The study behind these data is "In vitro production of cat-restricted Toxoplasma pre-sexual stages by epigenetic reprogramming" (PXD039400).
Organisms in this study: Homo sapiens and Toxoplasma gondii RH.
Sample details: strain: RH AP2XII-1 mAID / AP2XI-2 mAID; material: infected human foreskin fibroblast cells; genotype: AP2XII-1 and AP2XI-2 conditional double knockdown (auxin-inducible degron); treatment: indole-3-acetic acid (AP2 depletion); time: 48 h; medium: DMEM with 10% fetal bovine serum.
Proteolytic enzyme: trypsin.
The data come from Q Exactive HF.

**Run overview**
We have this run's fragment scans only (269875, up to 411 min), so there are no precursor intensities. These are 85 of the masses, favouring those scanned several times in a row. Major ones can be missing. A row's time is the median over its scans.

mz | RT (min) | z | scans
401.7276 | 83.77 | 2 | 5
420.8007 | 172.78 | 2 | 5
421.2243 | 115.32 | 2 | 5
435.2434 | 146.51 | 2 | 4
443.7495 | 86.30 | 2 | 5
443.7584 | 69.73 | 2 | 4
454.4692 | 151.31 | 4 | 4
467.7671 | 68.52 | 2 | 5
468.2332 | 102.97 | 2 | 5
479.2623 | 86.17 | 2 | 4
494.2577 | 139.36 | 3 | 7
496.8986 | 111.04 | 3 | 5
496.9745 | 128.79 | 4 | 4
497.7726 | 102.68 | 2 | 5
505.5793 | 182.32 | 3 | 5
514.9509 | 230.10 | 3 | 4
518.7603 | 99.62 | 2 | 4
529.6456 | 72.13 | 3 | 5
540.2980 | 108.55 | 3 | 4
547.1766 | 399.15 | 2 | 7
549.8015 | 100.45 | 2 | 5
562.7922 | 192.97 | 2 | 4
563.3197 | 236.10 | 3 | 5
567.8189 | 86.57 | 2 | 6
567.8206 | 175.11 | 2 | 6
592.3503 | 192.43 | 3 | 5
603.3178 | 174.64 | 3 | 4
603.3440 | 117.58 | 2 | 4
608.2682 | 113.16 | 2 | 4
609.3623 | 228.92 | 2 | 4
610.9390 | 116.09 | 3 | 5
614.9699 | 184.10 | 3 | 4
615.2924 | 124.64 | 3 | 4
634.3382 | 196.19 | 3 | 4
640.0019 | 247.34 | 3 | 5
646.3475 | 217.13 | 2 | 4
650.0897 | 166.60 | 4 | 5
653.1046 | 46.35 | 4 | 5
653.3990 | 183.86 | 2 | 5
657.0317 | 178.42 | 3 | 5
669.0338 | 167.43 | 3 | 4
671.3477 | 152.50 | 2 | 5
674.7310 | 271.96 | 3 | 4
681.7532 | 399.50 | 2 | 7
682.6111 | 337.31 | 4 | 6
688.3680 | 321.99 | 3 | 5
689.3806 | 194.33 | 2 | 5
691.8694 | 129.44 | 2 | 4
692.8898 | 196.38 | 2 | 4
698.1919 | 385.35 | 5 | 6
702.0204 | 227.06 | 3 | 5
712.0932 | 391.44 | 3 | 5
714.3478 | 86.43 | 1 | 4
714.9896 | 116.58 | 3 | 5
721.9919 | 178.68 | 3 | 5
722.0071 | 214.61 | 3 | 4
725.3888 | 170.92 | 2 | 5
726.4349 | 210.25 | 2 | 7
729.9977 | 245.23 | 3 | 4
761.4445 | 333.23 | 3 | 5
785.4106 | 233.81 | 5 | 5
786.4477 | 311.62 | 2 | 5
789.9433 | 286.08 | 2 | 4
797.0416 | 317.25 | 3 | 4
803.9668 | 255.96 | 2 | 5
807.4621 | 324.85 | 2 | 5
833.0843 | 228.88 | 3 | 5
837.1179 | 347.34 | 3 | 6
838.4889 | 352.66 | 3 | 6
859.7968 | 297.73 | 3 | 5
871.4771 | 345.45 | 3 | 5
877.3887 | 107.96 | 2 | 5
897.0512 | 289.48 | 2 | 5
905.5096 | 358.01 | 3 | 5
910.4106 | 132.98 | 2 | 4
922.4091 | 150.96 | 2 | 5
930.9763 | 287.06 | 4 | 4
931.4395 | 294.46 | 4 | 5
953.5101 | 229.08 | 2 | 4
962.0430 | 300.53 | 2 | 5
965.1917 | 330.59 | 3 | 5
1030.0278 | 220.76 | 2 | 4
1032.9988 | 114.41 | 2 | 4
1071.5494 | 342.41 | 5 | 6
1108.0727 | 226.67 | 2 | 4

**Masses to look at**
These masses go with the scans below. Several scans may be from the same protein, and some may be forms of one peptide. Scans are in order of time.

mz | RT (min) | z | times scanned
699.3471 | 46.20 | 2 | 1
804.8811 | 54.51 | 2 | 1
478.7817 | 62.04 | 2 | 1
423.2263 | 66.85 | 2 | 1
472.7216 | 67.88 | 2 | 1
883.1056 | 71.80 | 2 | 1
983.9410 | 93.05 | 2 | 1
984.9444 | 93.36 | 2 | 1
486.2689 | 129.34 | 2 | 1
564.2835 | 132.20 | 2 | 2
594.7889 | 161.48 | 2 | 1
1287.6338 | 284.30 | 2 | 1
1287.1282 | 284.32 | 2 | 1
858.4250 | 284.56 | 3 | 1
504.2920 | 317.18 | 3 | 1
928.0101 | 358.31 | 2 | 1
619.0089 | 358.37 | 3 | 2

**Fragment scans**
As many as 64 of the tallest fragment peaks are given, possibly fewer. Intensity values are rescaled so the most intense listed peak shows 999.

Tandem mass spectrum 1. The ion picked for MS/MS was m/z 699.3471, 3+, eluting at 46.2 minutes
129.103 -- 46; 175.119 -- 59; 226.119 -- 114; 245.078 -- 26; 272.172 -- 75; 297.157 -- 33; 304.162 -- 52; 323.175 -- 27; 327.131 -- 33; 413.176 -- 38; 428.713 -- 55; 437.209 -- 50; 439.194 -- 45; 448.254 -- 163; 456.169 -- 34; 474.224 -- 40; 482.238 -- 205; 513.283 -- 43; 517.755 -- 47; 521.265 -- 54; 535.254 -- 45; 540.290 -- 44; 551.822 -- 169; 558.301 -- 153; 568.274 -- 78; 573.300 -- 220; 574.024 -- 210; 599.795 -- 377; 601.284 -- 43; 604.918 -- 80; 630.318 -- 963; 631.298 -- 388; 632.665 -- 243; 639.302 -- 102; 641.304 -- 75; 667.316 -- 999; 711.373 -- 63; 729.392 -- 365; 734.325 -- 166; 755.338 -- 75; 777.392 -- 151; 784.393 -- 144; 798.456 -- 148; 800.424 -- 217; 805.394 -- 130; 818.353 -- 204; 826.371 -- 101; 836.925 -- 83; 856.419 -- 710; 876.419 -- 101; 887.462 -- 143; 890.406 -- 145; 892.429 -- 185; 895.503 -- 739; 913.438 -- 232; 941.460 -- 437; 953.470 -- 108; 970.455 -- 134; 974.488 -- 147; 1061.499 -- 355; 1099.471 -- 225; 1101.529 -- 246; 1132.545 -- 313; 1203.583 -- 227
Suggested sequence: RDSPPNPQAASSSAVGPGGGSAK at M+1
How sure: fairly confident, 90%
Ion assignments: y(7) (573.300) | y(8) (630.318) | y(9) (729.392) | y(10) (800.424) | y(11) (887.462) | y(12) (974.488) | y(14) (1132.545) | y(15) (1203.583) | b(6) (667.316) | b(8) (892.429) | b(9) 2+ (482.238) | b(10) 2+ (517.755) | y(1)-H2O (129.103) | y(9)-H2O (711.373) | b(4)-NH3 (439.194) | b(5)-H2O (535.254) | b(13)-H2O 2+ (639.302) | int PQA (297.157)

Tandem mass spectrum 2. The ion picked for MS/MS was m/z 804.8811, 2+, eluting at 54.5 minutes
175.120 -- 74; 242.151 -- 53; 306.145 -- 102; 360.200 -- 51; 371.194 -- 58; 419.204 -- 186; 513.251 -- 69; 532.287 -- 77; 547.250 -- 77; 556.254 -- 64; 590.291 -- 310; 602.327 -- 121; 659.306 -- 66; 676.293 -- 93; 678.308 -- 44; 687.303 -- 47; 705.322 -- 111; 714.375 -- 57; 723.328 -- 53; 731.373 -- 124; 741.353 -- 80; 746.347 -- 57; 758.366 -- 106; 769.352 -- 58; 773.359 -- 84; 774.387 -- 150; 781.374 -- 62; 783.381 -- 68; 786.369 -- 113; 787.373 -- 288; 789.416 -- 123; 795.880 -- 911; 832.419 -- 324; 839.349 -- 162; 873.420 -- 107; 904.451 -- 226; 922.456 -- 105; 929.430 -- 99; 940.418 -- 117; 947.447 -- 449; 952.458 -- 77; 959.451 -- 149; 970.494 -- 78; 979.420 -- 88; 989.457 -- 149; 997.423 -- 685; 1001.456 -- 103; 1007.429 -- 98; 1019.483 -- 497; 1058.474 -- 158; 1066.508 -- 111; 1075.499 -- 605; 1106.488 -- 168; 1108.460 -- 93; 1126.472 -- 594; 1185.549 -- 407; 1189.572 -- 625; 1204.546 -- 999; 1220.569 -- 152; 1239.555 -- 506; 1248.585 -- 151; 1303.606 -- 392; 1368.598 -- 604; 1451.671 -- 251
Suggested sequence: SAFVEQDTEAEQVR
How sure: confident, 99%
Ion assignments: y(1) (175.120) | y(5) (602.327) | y(6) (731.373) | y(7) (832.419) | y(8) (947.447) | y(9) (1075.499) | y(10) (1204.546) | y(11) (1303.606) | b(3) (306.145) | b(9) (1007.429) | y(8)-H2O (929.430) | y(9)-NH3 (1058.474) | prec-H2O 2+ (795.880)
Probably co-isolated: RFDSIGVENTEANR (2+, m/z 804.39): y(3) (360.200) | b(3) (419.204) | y(5) (590.291) | b(8) (904.451) | b(11) (1248.585) | y(13) (1451.671)

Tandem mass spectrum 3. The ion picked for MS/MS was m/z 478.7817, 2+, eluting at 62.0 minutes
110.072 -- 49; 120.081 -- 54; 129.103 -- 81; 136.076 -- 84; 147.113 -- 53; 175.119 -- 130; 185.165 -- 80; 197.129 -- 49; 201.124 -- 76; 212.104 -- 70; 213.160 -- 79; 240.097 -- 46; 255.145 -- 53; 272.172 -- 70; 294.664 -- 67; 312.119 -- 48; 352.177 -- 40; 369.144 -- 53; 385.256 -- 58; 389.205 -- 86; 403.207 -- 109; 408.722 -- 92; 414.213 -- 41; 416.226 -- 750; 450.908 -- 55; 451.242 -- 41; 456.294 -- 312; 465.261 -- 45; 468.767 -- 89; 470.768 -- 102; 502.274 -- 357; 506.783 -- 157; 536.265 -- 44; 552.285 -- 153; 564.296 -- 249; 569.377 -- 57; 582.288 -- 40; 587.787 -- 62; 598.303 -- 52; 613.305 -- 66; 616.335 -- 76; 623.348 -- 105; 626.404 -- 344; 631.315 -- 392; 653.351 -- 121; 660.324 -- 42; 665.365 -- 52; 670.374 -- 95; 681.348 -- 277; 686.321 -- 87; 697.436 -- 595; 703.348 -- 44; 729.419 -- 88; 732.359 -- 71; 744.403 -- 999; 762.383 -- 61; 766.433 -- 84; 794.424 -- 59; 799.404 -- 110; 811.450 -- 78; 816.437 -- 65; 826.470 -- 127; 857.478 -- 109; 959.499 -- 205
Suggested sequence: VLLEVGGNR
How sure: confident, 99%
Ion assignments: y(1) (175.119) | y(4) (403.207) | y(5) (502.274) | y(6) (631.315) | y(7) (744.403) | y(8) (857.478) | b(2) (213.160) | y(6)-H2O (613.305) | a(2) (185.165)

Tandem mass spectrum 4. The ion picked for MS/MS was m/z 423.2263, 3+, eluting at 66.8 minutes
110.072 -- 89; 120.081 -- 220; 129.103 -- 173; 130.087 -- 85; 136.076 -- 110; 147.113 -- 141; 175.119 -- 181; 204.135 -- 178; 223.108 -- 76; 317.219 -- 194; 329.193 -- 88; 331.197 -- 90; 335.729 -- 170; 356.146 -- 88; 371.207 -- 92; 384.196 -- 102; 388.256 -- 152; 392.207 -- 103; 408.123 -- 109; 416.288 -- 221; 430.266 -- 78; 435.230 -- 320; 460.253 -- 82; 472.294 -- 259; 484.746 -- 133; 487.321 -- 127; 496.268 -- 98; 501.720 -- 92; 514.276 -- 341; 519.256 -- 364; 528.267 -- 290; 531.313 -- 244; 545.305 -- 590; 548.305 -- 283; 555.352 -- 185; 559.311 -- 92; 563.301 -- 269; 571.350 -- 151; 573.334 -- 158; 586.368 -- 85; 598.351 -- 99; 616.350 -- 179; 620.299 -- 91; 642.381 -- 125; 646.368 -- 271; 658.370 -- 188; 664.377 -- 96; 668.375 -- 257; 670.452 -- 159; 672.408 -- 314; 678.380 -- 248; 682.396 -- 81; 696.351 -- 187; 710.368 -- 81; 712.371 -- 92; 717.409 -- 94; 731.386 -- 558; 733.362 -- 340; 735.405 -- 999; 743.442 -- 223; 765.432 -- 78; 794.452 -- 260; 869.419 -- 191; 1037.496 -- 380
Suggested sequence: unidentified

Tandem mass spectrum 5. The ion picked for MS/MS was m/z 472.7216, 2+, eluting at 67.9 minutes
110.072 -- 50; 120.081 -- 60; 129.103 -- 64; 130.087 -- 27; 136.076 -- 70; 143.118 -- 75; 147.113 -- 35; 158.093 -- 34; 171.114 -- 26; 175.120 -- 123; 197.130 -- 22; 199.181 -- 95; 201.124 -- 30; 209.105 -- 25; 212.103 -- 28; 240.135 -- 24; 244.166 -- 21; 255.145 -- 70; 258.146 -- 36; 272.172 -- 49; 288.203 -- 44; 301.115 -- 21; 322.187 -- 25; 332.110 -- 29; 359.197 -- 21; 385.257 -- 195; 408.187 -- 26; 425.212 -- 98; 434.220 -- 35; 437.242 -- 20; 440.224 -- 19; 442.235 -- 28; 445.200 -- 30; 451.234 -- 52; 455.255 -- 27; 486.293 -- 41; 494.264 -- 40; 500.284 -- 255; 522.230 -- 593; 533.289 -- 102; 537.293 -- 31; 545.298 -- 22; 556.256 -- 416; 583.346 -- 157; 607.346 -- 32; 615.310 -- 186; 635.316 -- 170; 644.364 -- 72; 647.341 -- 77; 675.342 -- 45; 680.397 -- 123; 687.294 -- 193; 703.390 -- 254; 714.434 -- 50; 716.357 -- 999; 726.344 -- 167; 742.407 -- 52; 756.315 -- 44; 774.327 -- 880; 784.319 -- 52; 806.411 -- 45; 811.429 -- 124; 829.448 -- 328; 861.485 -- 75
Suggested sequence: GLSMMSYR
How sure: confident, 99%
Ion assignments: y(1) (175.120) | y(3) (425.212) | y(4) (556.256) | y(5) (687.294) | y(6) (774.327) | b(2) (171.114) | b(3) (258.146) | y(1)-NH3 (158.093) | y(3)-NH3 (408.187) | y(6)-H2O (756.315) | b(3)-H2O (240.135) | a(2) (143.118) | immonium Y (136.076)
Probably co-isolated: RSYDIPPPPLEK (3+, m/z 471.26): y(1) (147.113) | y(4) (486.293) | b(4) (522.230) | y(5) (583.346) | b(5) (635.316) | y(6) (680.397)

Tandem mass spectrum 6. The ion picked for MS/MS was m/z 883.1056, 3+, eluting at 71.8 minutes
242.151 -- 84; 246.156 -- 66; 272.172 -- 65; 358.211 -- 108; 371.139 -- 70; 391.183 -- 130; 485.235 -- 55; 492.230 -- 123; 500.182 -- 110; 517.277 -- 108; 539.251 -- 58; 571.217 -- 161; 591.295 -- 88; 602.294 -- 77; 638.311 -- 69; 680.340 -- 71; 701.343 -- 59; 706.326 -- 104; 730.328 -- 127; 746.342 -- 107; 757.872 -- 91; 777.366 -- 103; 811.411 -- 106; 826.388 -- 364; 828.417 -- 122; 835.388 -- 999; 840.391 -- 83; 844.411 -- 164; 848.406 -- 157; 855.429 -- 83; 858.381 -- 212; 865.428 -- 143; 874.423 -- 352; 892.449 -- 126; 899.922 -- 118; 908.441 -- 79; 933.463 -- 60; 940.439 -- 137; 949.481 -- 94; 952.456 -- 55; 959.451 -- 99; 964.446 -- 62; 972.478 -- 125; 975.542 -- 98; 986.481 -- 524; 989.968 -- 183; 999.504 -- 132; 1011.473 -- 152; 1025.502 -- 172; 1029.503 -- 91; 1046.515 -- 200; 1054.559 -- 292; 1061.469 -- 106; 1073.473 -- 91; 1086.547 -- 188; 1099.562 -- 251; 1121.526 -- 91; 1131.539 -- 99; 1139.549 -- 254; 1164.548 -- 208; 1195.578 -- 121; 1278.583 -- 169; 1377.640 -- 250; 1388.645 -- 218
Suggested sequence: LQQDLAVIDHHVNSTQAADVTKDE
How sure: confident, 99%
Ion assignments: y(3) (391.183) | y(4) (492.230) | y(5) (591.295) | y(6) (706.326) | y(7) (777.366) | y(8) (848.406) | y(10) 2+ (539.251) | y(11) (1164.548) | y(12) (1278.583) | y(13) (1377.640) | y(14) 2+ (757.872) | y(15) 2+ (826.388) | y(17) 2+ (940.439) | y(18) 2+ (989.968) | y(19) 2+ (1025.502) | y(21) 2+ (1139.549) | b(2) (242.151) | b(4) (485.235)

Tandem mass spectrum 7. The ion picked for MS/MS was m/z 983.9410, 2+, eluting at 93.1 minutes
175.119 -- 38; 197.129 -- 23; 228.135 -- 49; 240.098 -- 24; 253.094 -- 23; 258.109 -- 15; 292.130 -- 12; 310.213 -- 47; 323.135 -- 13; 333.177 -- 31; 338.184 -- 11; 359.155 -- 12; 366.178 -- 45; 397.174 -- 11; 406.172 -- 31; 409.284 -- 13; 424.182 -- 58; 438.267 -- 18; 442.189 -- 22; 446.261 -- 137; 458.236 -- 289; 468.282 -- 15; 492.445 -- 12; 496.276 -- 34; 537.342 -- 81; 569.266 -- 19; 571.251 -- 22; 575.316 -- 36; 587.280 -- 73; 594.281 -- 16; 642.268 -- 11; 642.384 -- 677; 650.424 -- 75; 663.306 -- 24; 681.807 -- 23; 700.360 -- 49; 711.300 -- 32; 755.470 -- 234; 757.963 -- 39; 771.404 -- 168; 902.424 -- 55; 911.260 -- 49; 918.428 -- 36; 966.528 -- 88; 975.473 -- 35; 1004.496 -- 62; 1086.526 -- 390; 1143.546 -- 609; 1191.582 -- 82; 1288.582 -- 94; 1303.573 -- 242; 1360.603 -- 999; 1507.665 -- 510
Suggested sequence: EQTTFGC[+57.0215]GPSMALEPADR
How sure: confident, 99%
Ion assignments: y(1) (175.119) | y(4) (458.236) | y(5) (587.280) | y(6) (700.360) | y(7) (771.404) | y(10) (1086.526) | y(11) (1143.546) | y(12) (1303.573) | y(13) (1360.603) | y(14) (1507.665) | b(2) (258.109) | b(3) (359.155) | y(5)-H2O (569.266) | b(2)-H2O (240.098) | b(4)-H2O (442.189)

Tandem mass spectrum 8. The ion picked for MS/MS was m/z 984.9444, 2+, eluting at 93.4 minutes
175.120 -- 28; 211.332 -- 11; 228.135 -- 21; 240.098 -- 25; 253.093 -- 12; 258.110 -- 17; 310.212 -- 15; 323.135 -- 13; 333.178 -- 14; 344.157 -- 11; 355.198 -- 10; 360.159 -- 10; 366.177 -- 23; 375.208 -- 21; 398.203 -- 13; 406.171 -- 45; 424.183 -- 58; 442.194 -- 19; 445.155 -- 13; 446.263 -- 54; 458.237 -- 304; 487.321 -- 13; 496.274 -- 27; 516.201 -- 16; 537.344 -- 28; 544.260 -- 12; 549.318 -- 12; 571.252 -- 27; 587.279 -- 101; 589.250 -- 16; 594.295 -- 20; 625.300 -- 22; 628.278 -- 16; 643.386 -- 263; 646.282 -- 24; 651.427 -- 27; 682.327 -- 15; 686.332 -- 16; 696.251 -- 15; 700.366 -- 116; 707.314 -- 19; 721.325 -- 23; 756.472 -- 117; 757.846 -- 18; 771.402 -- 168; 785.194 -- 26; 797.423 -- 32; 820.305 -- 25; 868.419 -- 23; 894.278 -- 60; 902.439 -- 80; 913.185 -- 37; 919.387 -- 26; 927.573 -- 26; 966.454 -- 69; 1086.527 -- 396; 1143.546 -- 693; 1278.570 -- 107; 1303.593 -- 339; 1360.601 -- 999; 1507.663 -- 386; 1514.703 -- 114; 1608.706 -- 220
Suggested sequence: EQTTFGC[+57.0215]GPSMALEPADR at M+2
How sure: confident, 99%
Ion assignments: y(1) (175.120) | y(4) (458.237) | y(5) (587.279) | y(6) (700.366) | y(7) (771.402) | y(8) (902.439) | y(10) (1086.527) | y(11) (1143.546) | y(12) (1303.593) | y(13) (1360.601) | y(14) (1507.663) | y(15) (1608.706) | b(2) (258.110) | y(3)-NH3 (344.157) | b(2)-H2O (240.098) | b(4)-H2O (442.194) | b(6)-H2O (646.282)

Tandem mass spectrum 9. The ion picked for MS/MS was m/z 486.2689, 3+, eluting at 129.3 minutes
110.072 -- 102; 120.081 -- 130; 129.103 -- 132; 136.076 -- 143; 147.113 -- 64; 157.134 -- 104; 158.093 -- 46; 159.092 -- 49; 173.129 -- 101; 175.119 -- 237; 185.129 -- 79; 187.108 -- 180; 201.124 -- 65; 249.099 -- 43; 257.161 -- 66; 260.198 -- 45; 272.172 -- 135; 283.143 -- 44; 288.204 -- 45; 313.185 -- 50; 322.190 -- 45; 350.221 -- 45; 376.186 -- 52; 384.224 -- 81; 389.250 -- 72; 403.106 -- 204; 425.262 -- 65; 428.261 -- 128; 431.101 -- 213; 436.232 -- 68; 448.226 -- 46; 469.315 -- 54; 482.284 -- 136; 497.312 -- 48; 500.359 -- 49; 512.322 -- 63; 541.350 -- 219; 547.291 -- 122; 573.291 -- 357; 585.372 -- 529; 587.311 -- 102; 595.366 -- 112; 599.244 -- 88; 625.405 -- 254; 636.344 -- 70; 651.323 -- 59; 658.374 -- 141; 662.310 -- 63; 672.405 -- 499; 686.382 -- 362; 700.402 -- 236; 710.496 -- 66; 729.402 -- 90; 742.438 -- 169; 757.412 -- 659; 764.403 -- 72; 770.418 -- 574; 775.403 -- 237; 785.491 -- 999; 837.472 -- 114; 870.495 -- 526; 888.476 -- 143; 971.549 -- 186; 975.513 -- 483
Suggested sequence: DVVATTLALHNFR
How sure: confident, 99%
Ion assignments: y(1) (175.119) | y(2) (322.190) | y(3) (436.232) | y(4) (573.291) | y(5) (686.382) | y(6) (757.412) | y(7) (870.495) | y(8) (971.549) | b(6) (587.311) | y(1)-NH3 (158.093) | a(2) (187.108) | immonium H (110.072) | immonium F (120.081)

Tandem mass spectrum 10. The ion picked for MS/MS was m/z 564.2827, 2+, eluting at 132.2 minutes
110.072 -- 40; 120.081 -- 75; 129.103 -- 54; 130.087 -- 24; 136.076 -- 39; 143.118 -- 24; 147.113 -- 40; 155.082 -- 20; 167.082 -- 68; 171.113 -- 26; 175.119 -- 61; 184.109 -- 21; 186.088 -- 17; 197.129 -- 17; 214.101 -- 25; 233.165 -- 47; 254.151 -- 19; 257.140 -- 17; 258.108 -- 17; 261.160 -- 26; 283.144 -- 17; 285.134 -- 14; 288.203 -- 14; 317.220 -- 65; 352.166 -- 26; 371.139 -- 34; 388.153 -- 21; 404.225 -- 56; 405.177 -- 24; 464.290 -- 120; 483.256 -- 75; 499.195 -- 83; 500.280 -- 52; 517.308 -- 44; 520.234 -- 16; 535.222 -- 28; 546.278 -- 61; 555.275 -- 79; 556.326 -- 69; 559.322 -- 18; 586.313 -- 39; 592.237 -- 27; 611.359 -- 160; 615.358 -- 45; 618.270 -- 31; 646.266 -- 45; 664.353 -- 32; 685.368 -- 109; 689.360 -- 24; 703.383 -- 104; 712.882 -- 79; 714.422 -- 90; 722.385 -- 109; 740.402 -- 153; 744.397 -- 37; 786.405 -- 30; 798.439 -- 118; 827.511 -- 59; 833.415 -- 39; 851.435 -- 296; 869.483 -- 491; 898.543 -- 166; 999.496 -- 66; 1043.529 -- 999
Suggested sequence: QMQEFFGLK
How sure: confident, 99%
Ion assignments: y(1) (147.113) | y(3) (317.220) | y(4) (464.290) | y(5) (611.359) | y(6) (740.402) | y(8) (999.496) | y(1)-H2O (129.103) | y(1)-NH3 (130.087) | y(6)-H2O (722.385) | y(7)-NH3 (851.435) | b(3)-NH3 (371.139) | b(4)-H2O (499.195) | b(5)-H2O (646.266) | prec-H2O 2+ (555.275) | int FFG (352.166) | int QEF (405.177) | immonium F (120.081)

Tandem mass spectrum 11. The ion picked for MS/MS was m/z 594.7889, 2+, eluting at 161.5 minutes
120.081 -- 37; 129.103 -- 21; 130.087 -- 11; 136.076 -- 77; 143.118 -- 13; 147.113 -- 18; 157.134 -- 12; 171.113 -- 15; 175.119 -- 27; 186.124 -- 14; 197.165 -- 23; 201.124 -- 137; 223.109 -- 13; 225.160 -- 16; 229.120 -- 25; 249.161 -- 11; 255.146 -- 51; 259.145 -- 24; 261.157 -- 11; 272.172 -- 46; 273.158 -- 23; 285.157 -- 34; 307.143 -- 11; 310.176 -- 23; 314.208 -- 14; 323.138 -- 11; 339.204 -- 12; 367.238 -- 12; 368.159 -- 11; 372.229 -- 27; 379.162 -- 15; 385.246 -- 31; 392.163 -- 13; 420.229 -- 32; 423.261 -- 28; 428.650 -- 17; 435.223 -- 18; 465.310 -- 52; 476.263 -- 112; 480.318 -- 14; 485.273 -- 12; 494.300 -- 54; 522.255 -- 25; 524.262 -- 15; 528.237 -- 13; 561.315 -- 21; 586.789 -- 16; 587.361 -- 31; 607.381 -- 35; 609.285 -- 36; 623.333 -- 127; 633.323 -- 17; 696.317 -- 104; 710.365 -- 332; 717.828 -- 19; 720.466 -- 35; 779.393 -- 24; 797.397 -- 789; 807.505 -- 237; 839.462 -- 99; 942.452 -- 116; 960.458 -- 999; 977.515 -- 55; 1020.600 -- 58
Suggested sequence: DIYSSFGFPR
How sure: confident, 99%
Ion assignments: y(1) (175.119) | y(2) (272.172) | y(4) (476.263) | y(5) (623.333) | y(6) (710.365) | y(7) (797.397) | y(8) (960.458) | b(2) (229.120) | y(2)-NH3 (255.146) | y(7)-H2O (779.393) | y(8)-H2O (942.452) | a(2) (201.124) | int SSFG (379.162) | immonium F (120.081) | immonium Y (136.076)

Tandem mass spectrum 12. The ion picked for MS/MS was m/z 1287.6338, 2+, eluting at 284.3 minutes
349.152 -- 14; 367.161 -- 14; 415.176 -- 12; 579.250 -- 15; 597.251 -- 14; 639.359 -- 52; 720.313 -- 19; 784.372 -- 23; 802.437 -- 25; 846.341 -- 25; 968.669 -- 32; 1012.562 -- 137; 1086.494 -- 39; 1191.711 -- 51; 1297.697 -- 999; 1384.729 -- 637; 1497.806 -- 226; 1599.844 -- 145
Suggested sequence: TEGPTESSGETLSPTSPLYAFFVR at M+1
How sure: fairly confident, 90%
Ion assignments: y(5) (639.359) | y(6) (802.437) | y(8) (1012.562) | y(11) (1297.697) | y(12) (1384.729) | y(13) (1497.806) | b(9) (846.341) | b(4)-H2O (367.161) | b(6)-H2O (597.251)

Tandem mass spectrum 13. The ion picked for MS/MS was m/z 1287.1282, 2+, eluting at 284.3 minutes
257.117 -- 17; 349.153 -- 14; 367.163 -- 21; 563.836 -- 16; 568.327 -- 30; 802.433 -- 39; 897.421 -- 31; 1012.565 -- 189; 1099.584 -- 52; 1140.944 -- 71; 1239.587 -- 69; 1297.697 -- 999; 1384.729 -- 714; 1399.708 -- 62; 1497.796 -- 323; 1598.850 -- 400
Suggested sequence: TEGPTESSGETLSPTSPLYAFFVR
How sure: fairly confident, 90%
Ion assignments: y(4) (568.327) | y(6) (802.433) | y(8) (1012.565) | y(9) (1099.584) | y(11) (1297.697) | y(12) (1384.729) | y(13) (1497.796) | y(14) (1598.850) | b(4)-H2O (367.163)

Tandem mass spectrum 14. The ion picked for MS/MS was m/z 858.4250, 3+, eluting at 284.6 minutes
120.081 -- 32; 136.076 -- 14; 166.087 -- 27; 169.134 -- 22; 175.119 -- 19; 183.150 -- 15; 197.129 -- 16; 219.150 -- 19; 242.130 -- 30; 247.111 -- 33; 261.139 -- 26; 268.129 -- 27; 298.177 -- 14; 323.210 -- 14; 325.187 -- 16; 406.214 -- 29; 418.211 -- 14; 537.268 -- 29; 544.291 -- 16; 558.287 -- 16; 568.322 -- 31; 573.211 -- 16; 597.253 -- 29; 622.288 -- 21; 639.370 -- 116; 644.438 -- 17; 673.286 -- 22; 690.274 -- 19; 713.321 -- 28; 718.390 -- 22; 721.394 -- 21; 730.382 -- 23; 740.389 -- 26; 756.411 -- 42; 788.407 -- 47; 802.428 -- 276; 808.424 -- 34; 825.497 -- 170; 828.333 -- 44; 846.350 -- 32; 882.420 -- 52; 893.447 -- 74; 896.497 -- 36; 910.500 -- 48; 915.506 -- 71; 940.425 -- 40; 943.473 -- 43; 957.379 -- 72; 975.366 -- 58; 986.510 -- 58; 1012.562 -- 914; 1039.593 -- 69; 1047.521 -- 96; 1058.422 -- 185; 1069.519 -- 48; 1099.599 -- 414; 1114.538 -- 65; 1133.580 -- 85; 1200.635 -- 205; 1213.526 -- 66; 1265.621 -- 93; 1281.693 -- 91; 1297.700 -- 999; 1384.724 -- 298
The same neutral mass as scan 13, at another charge and at about the same time. Recurring here: that scan's y(4), y(6), y(8), y(9), y(11) and y(12).
Suggested sequence: TEGPTESSGETLSPTSPLYAFFVR
How sure: fairly confident, 90%
Ion assignments: y(1) (175.119) | y(4) (568.322) | y(5) (639.370) | y(6) (802.428) | y(7) (915.506) | y(8) (1012.562) | y(9) (1099.599) | y(10) (1200.635) | y(11) (1297.700) | y(12) (1384.724) | b(9) (846.350) | y(13)-H2O 2+ (740.389) | b(6)-H2O (597.253) | b(9)-H2O (828.333) | b(10)-H2O (957.379) | b(11)-H2O (1058.422) | int LSP (298.177) | immonium F (120.081) | immonium Y (136.076)

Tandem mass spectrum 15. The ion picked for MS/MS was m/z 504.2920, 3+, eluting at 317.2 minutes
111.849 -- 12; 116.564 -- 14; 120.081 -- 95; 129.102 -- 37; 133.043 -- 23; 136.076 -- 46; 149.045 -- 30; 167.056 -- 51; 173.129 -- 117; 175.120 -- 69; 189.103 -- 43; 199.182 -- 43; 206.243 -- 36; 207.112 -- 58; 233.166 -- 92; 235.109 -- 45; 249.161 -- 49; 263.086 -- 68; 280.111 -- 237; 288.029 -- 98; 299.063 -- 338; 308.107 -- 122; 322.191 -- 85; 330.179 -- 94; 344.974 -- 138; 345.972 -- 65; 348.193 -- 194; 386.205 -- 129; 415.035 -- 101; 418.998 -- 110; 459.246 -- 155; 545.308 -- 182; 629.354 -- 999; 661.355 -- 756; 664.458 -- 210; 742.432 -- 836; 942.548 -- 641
Suggested sequence: no confident match

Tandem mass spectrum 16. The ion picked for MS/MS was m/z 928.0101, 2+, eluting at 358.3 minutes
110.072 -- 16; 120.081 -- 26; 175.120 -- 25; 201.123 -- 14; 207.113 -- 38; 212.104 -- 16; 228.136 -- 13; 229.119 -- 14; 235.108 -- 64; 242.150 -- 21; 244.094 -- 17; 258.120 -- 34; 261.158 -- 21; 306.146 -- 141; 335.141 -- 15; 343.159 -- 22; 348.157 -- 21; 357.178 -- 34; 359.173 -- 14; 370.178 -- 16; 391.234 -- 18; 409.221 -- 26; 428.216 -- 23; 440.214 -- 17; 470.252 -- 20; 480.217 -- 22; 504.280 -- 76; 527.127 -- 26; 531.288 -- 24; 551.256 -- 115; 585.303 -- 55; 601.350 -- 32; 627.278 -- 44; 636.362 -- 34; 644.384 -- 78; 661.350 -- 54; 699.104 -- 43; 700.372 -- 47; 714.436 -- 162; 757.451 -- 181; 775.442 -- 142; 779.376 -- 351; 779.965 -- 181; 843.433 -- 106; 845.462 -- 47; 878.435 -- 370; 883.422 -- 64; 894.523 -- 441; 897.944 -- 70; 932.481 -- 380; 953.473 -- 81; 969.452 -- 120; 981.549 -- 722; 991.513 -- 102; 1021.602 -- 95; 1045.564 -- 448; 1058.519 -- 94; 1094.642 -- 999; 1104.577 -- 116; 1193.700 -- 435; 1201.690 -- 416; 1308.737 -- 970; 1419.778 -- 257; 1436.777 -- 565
Suggested sequence: SFALQDVLSHLLQVER
How sure: confident, 99%
Ion assignments: y(1) (175.120) | y(4) (531.288) | y(5) (644.384) | y(6) (757.451) | y(7) (894.523) | y(8) (981.549) | y(9) (1094.642) | y(10) (1193.700) | y(11) (1308.737) | y(12) (1436.777) | y(13) 2+ (775.442) | b(2) (235.108) | b(3) (306.146) | y(12)-NH3 (1419.778) | a(2) (207.113) | int LS (201.123) | int QV (228.136) | int VE (229.119) | int LQ (242.150) | int QD (244.094) | int QDV (343.159) | int LQD (357.178) | int ALQD (428.216) | immonium H (110.072) | immonium F (120.081)

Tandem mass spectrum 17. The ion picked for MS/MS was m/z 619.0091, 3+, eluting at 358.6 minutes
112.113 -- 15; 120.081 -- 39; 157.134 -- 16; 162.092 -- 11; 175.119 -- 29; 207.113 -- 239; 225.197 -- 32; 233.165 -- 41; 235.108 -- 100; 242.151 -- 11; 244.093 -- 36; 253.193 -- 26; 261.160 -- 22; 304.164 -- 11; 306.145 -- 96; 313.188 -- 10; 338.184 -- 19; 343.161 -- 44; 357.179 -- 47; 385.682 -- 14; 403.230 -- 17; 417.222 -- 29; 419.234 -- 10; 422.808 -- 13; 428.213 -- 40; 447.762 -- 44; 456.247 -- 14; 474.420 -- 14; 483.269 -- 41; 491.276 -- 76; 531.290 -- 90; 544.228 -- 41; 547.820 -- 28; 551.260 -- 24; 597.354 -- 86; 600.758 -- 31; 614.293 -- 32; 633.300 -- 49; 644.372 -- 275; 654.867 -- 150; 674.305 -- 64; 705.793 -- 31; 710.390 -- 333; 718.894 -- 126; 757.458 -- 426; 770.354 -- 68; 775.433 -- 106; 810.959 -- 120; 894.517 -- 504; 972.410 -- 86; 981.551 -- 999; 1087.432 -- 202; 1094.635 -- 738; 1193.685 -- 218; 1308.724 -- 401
The same neutral mass as scan 16, in a different charge state and at about the same time. The peaks in common include that scan's y(4), y(5), y(6), y(7), y(8), y(9), y(11) and y(13) 2+.
Suggested sequence: SFALQDVLSHLLQVER
How sure: confident, 99%
Ion assignments: y(1) (175.119) | y(2) (304.164) | y(3) (403.230) | y(4) (531.290) | y(5) (644.372) | y(6) (757.458) | y(7) (894.517) | y(7) 2+ (447.762) | y(8) (981.551) | y(8) 2+ (491.276) | y(9) (1094.635) | y(9) 2+ (547.820) | y(10) 2+ (597.354) | y(11) (1308.724) | y(11) 2+ (654.867) | y(12) 2+ (718.894) | y(13) 2+ (775.433) | y(14) 2+ (810.959) | b(2) (235.108) | b(3) (306.145) | b(4) (419.234) | y(12)-NH3 2+ (710.390) | a(2) (207.113) | int LQ (242.151) | int QD (244.093) | int ALQ (313.188) | int LSH (338.184) | int QDV (343.161) | int LQD (357.179) | int ALQD (428.213) | int LQDV (456.247) | immonium F (120.081)

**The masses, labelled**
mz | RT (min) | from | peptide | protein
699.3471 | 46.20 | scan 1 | RDSPPNPQAASSSAVGPGGGSAK at M+1 | Uncharacterized protein (B9PUI7)
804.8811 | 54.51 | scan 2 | SAFVEQDTEAEQVR | Uncharacterized protein (B9PUI7)
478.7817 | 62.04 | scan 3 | VLLEVGGNR | Uncharacterized protein (B9PUI7)
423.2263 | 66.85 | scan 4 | no label | -
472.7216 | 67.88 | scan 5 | GLSMMSYR | Uncharacterized protein (A0A7J6KDB7)
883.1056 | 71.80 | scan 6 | LQQDLAVIDHHVNSTQAADVTKDE | Uncharacterized protein (A0A7J6KDB7)
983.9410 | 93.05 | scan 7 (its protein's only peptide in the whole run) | EQTTFGC[+57.0215]GPSMALEPADR | SRS46 (B9QNC9) (rests on one peptide)
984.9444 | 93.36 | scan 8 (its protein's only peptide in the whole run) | EQTTFGC[+57.0215]GPSMALEPADR at M+2 | SRS46 (B9QNC9) (rests on one peptide)
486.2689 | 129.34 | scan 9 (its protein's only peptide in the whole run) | DVVATTLALHNFR | DNA 5'-3' helicase (B6KSU0) (rests on one peptide)
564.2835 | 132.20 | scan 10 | QMQEFFGLK | MMP1
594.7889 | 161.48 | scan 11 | DIYSSFGFPR | MMP1
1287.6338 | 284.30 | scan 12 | TEGPTESSGETLSPTSPLYAFFVR at M+1 | Uncharacterized protein (B9PUI7)
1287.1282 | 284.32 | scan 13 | TEGPTESSGETLSPTSPLYAFFVR | Uncharacterized protein (B9PUI7)
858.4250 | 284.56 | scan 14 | TEGPTESSGETLSPTSPLYAFFVR | Uncharacterized protein (B9PUI7)
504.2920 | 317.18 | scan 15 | no label | -
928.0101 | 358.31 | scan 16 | SFALQDVLSHLLQVER | Uncharacterized protein (B9PUI7)
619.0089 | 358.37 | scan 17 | SFALQDVLSHLLQVER | Uncharacterized protein (B9PUI7)

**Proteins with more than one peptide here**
- Scans 1, 2, 3, 12, 13, 14, 16 and 17: 5 peptides of Uncharacterized protein (BN1205_046600, B9PUI7, Toxoplasma gondii). These scans cover residues 68-91, 112-134, 173-186, 241-256 and 287-295 of its 364 residues.
- Scans 5 and 6: 2 peptides of Uncharacterized protein (TGRH88_005290, A0A7J6KDB7, Toxoplasma gondii). These scans cover residues 34-41 and 113-136 of its 136 residues.
- Scans 10 and 11: 2 peptides of Interstitial collagenase (MMP1, P03956, Homo sapiens). These scans cover residues 66-74 and 363-372 of its 469 residues.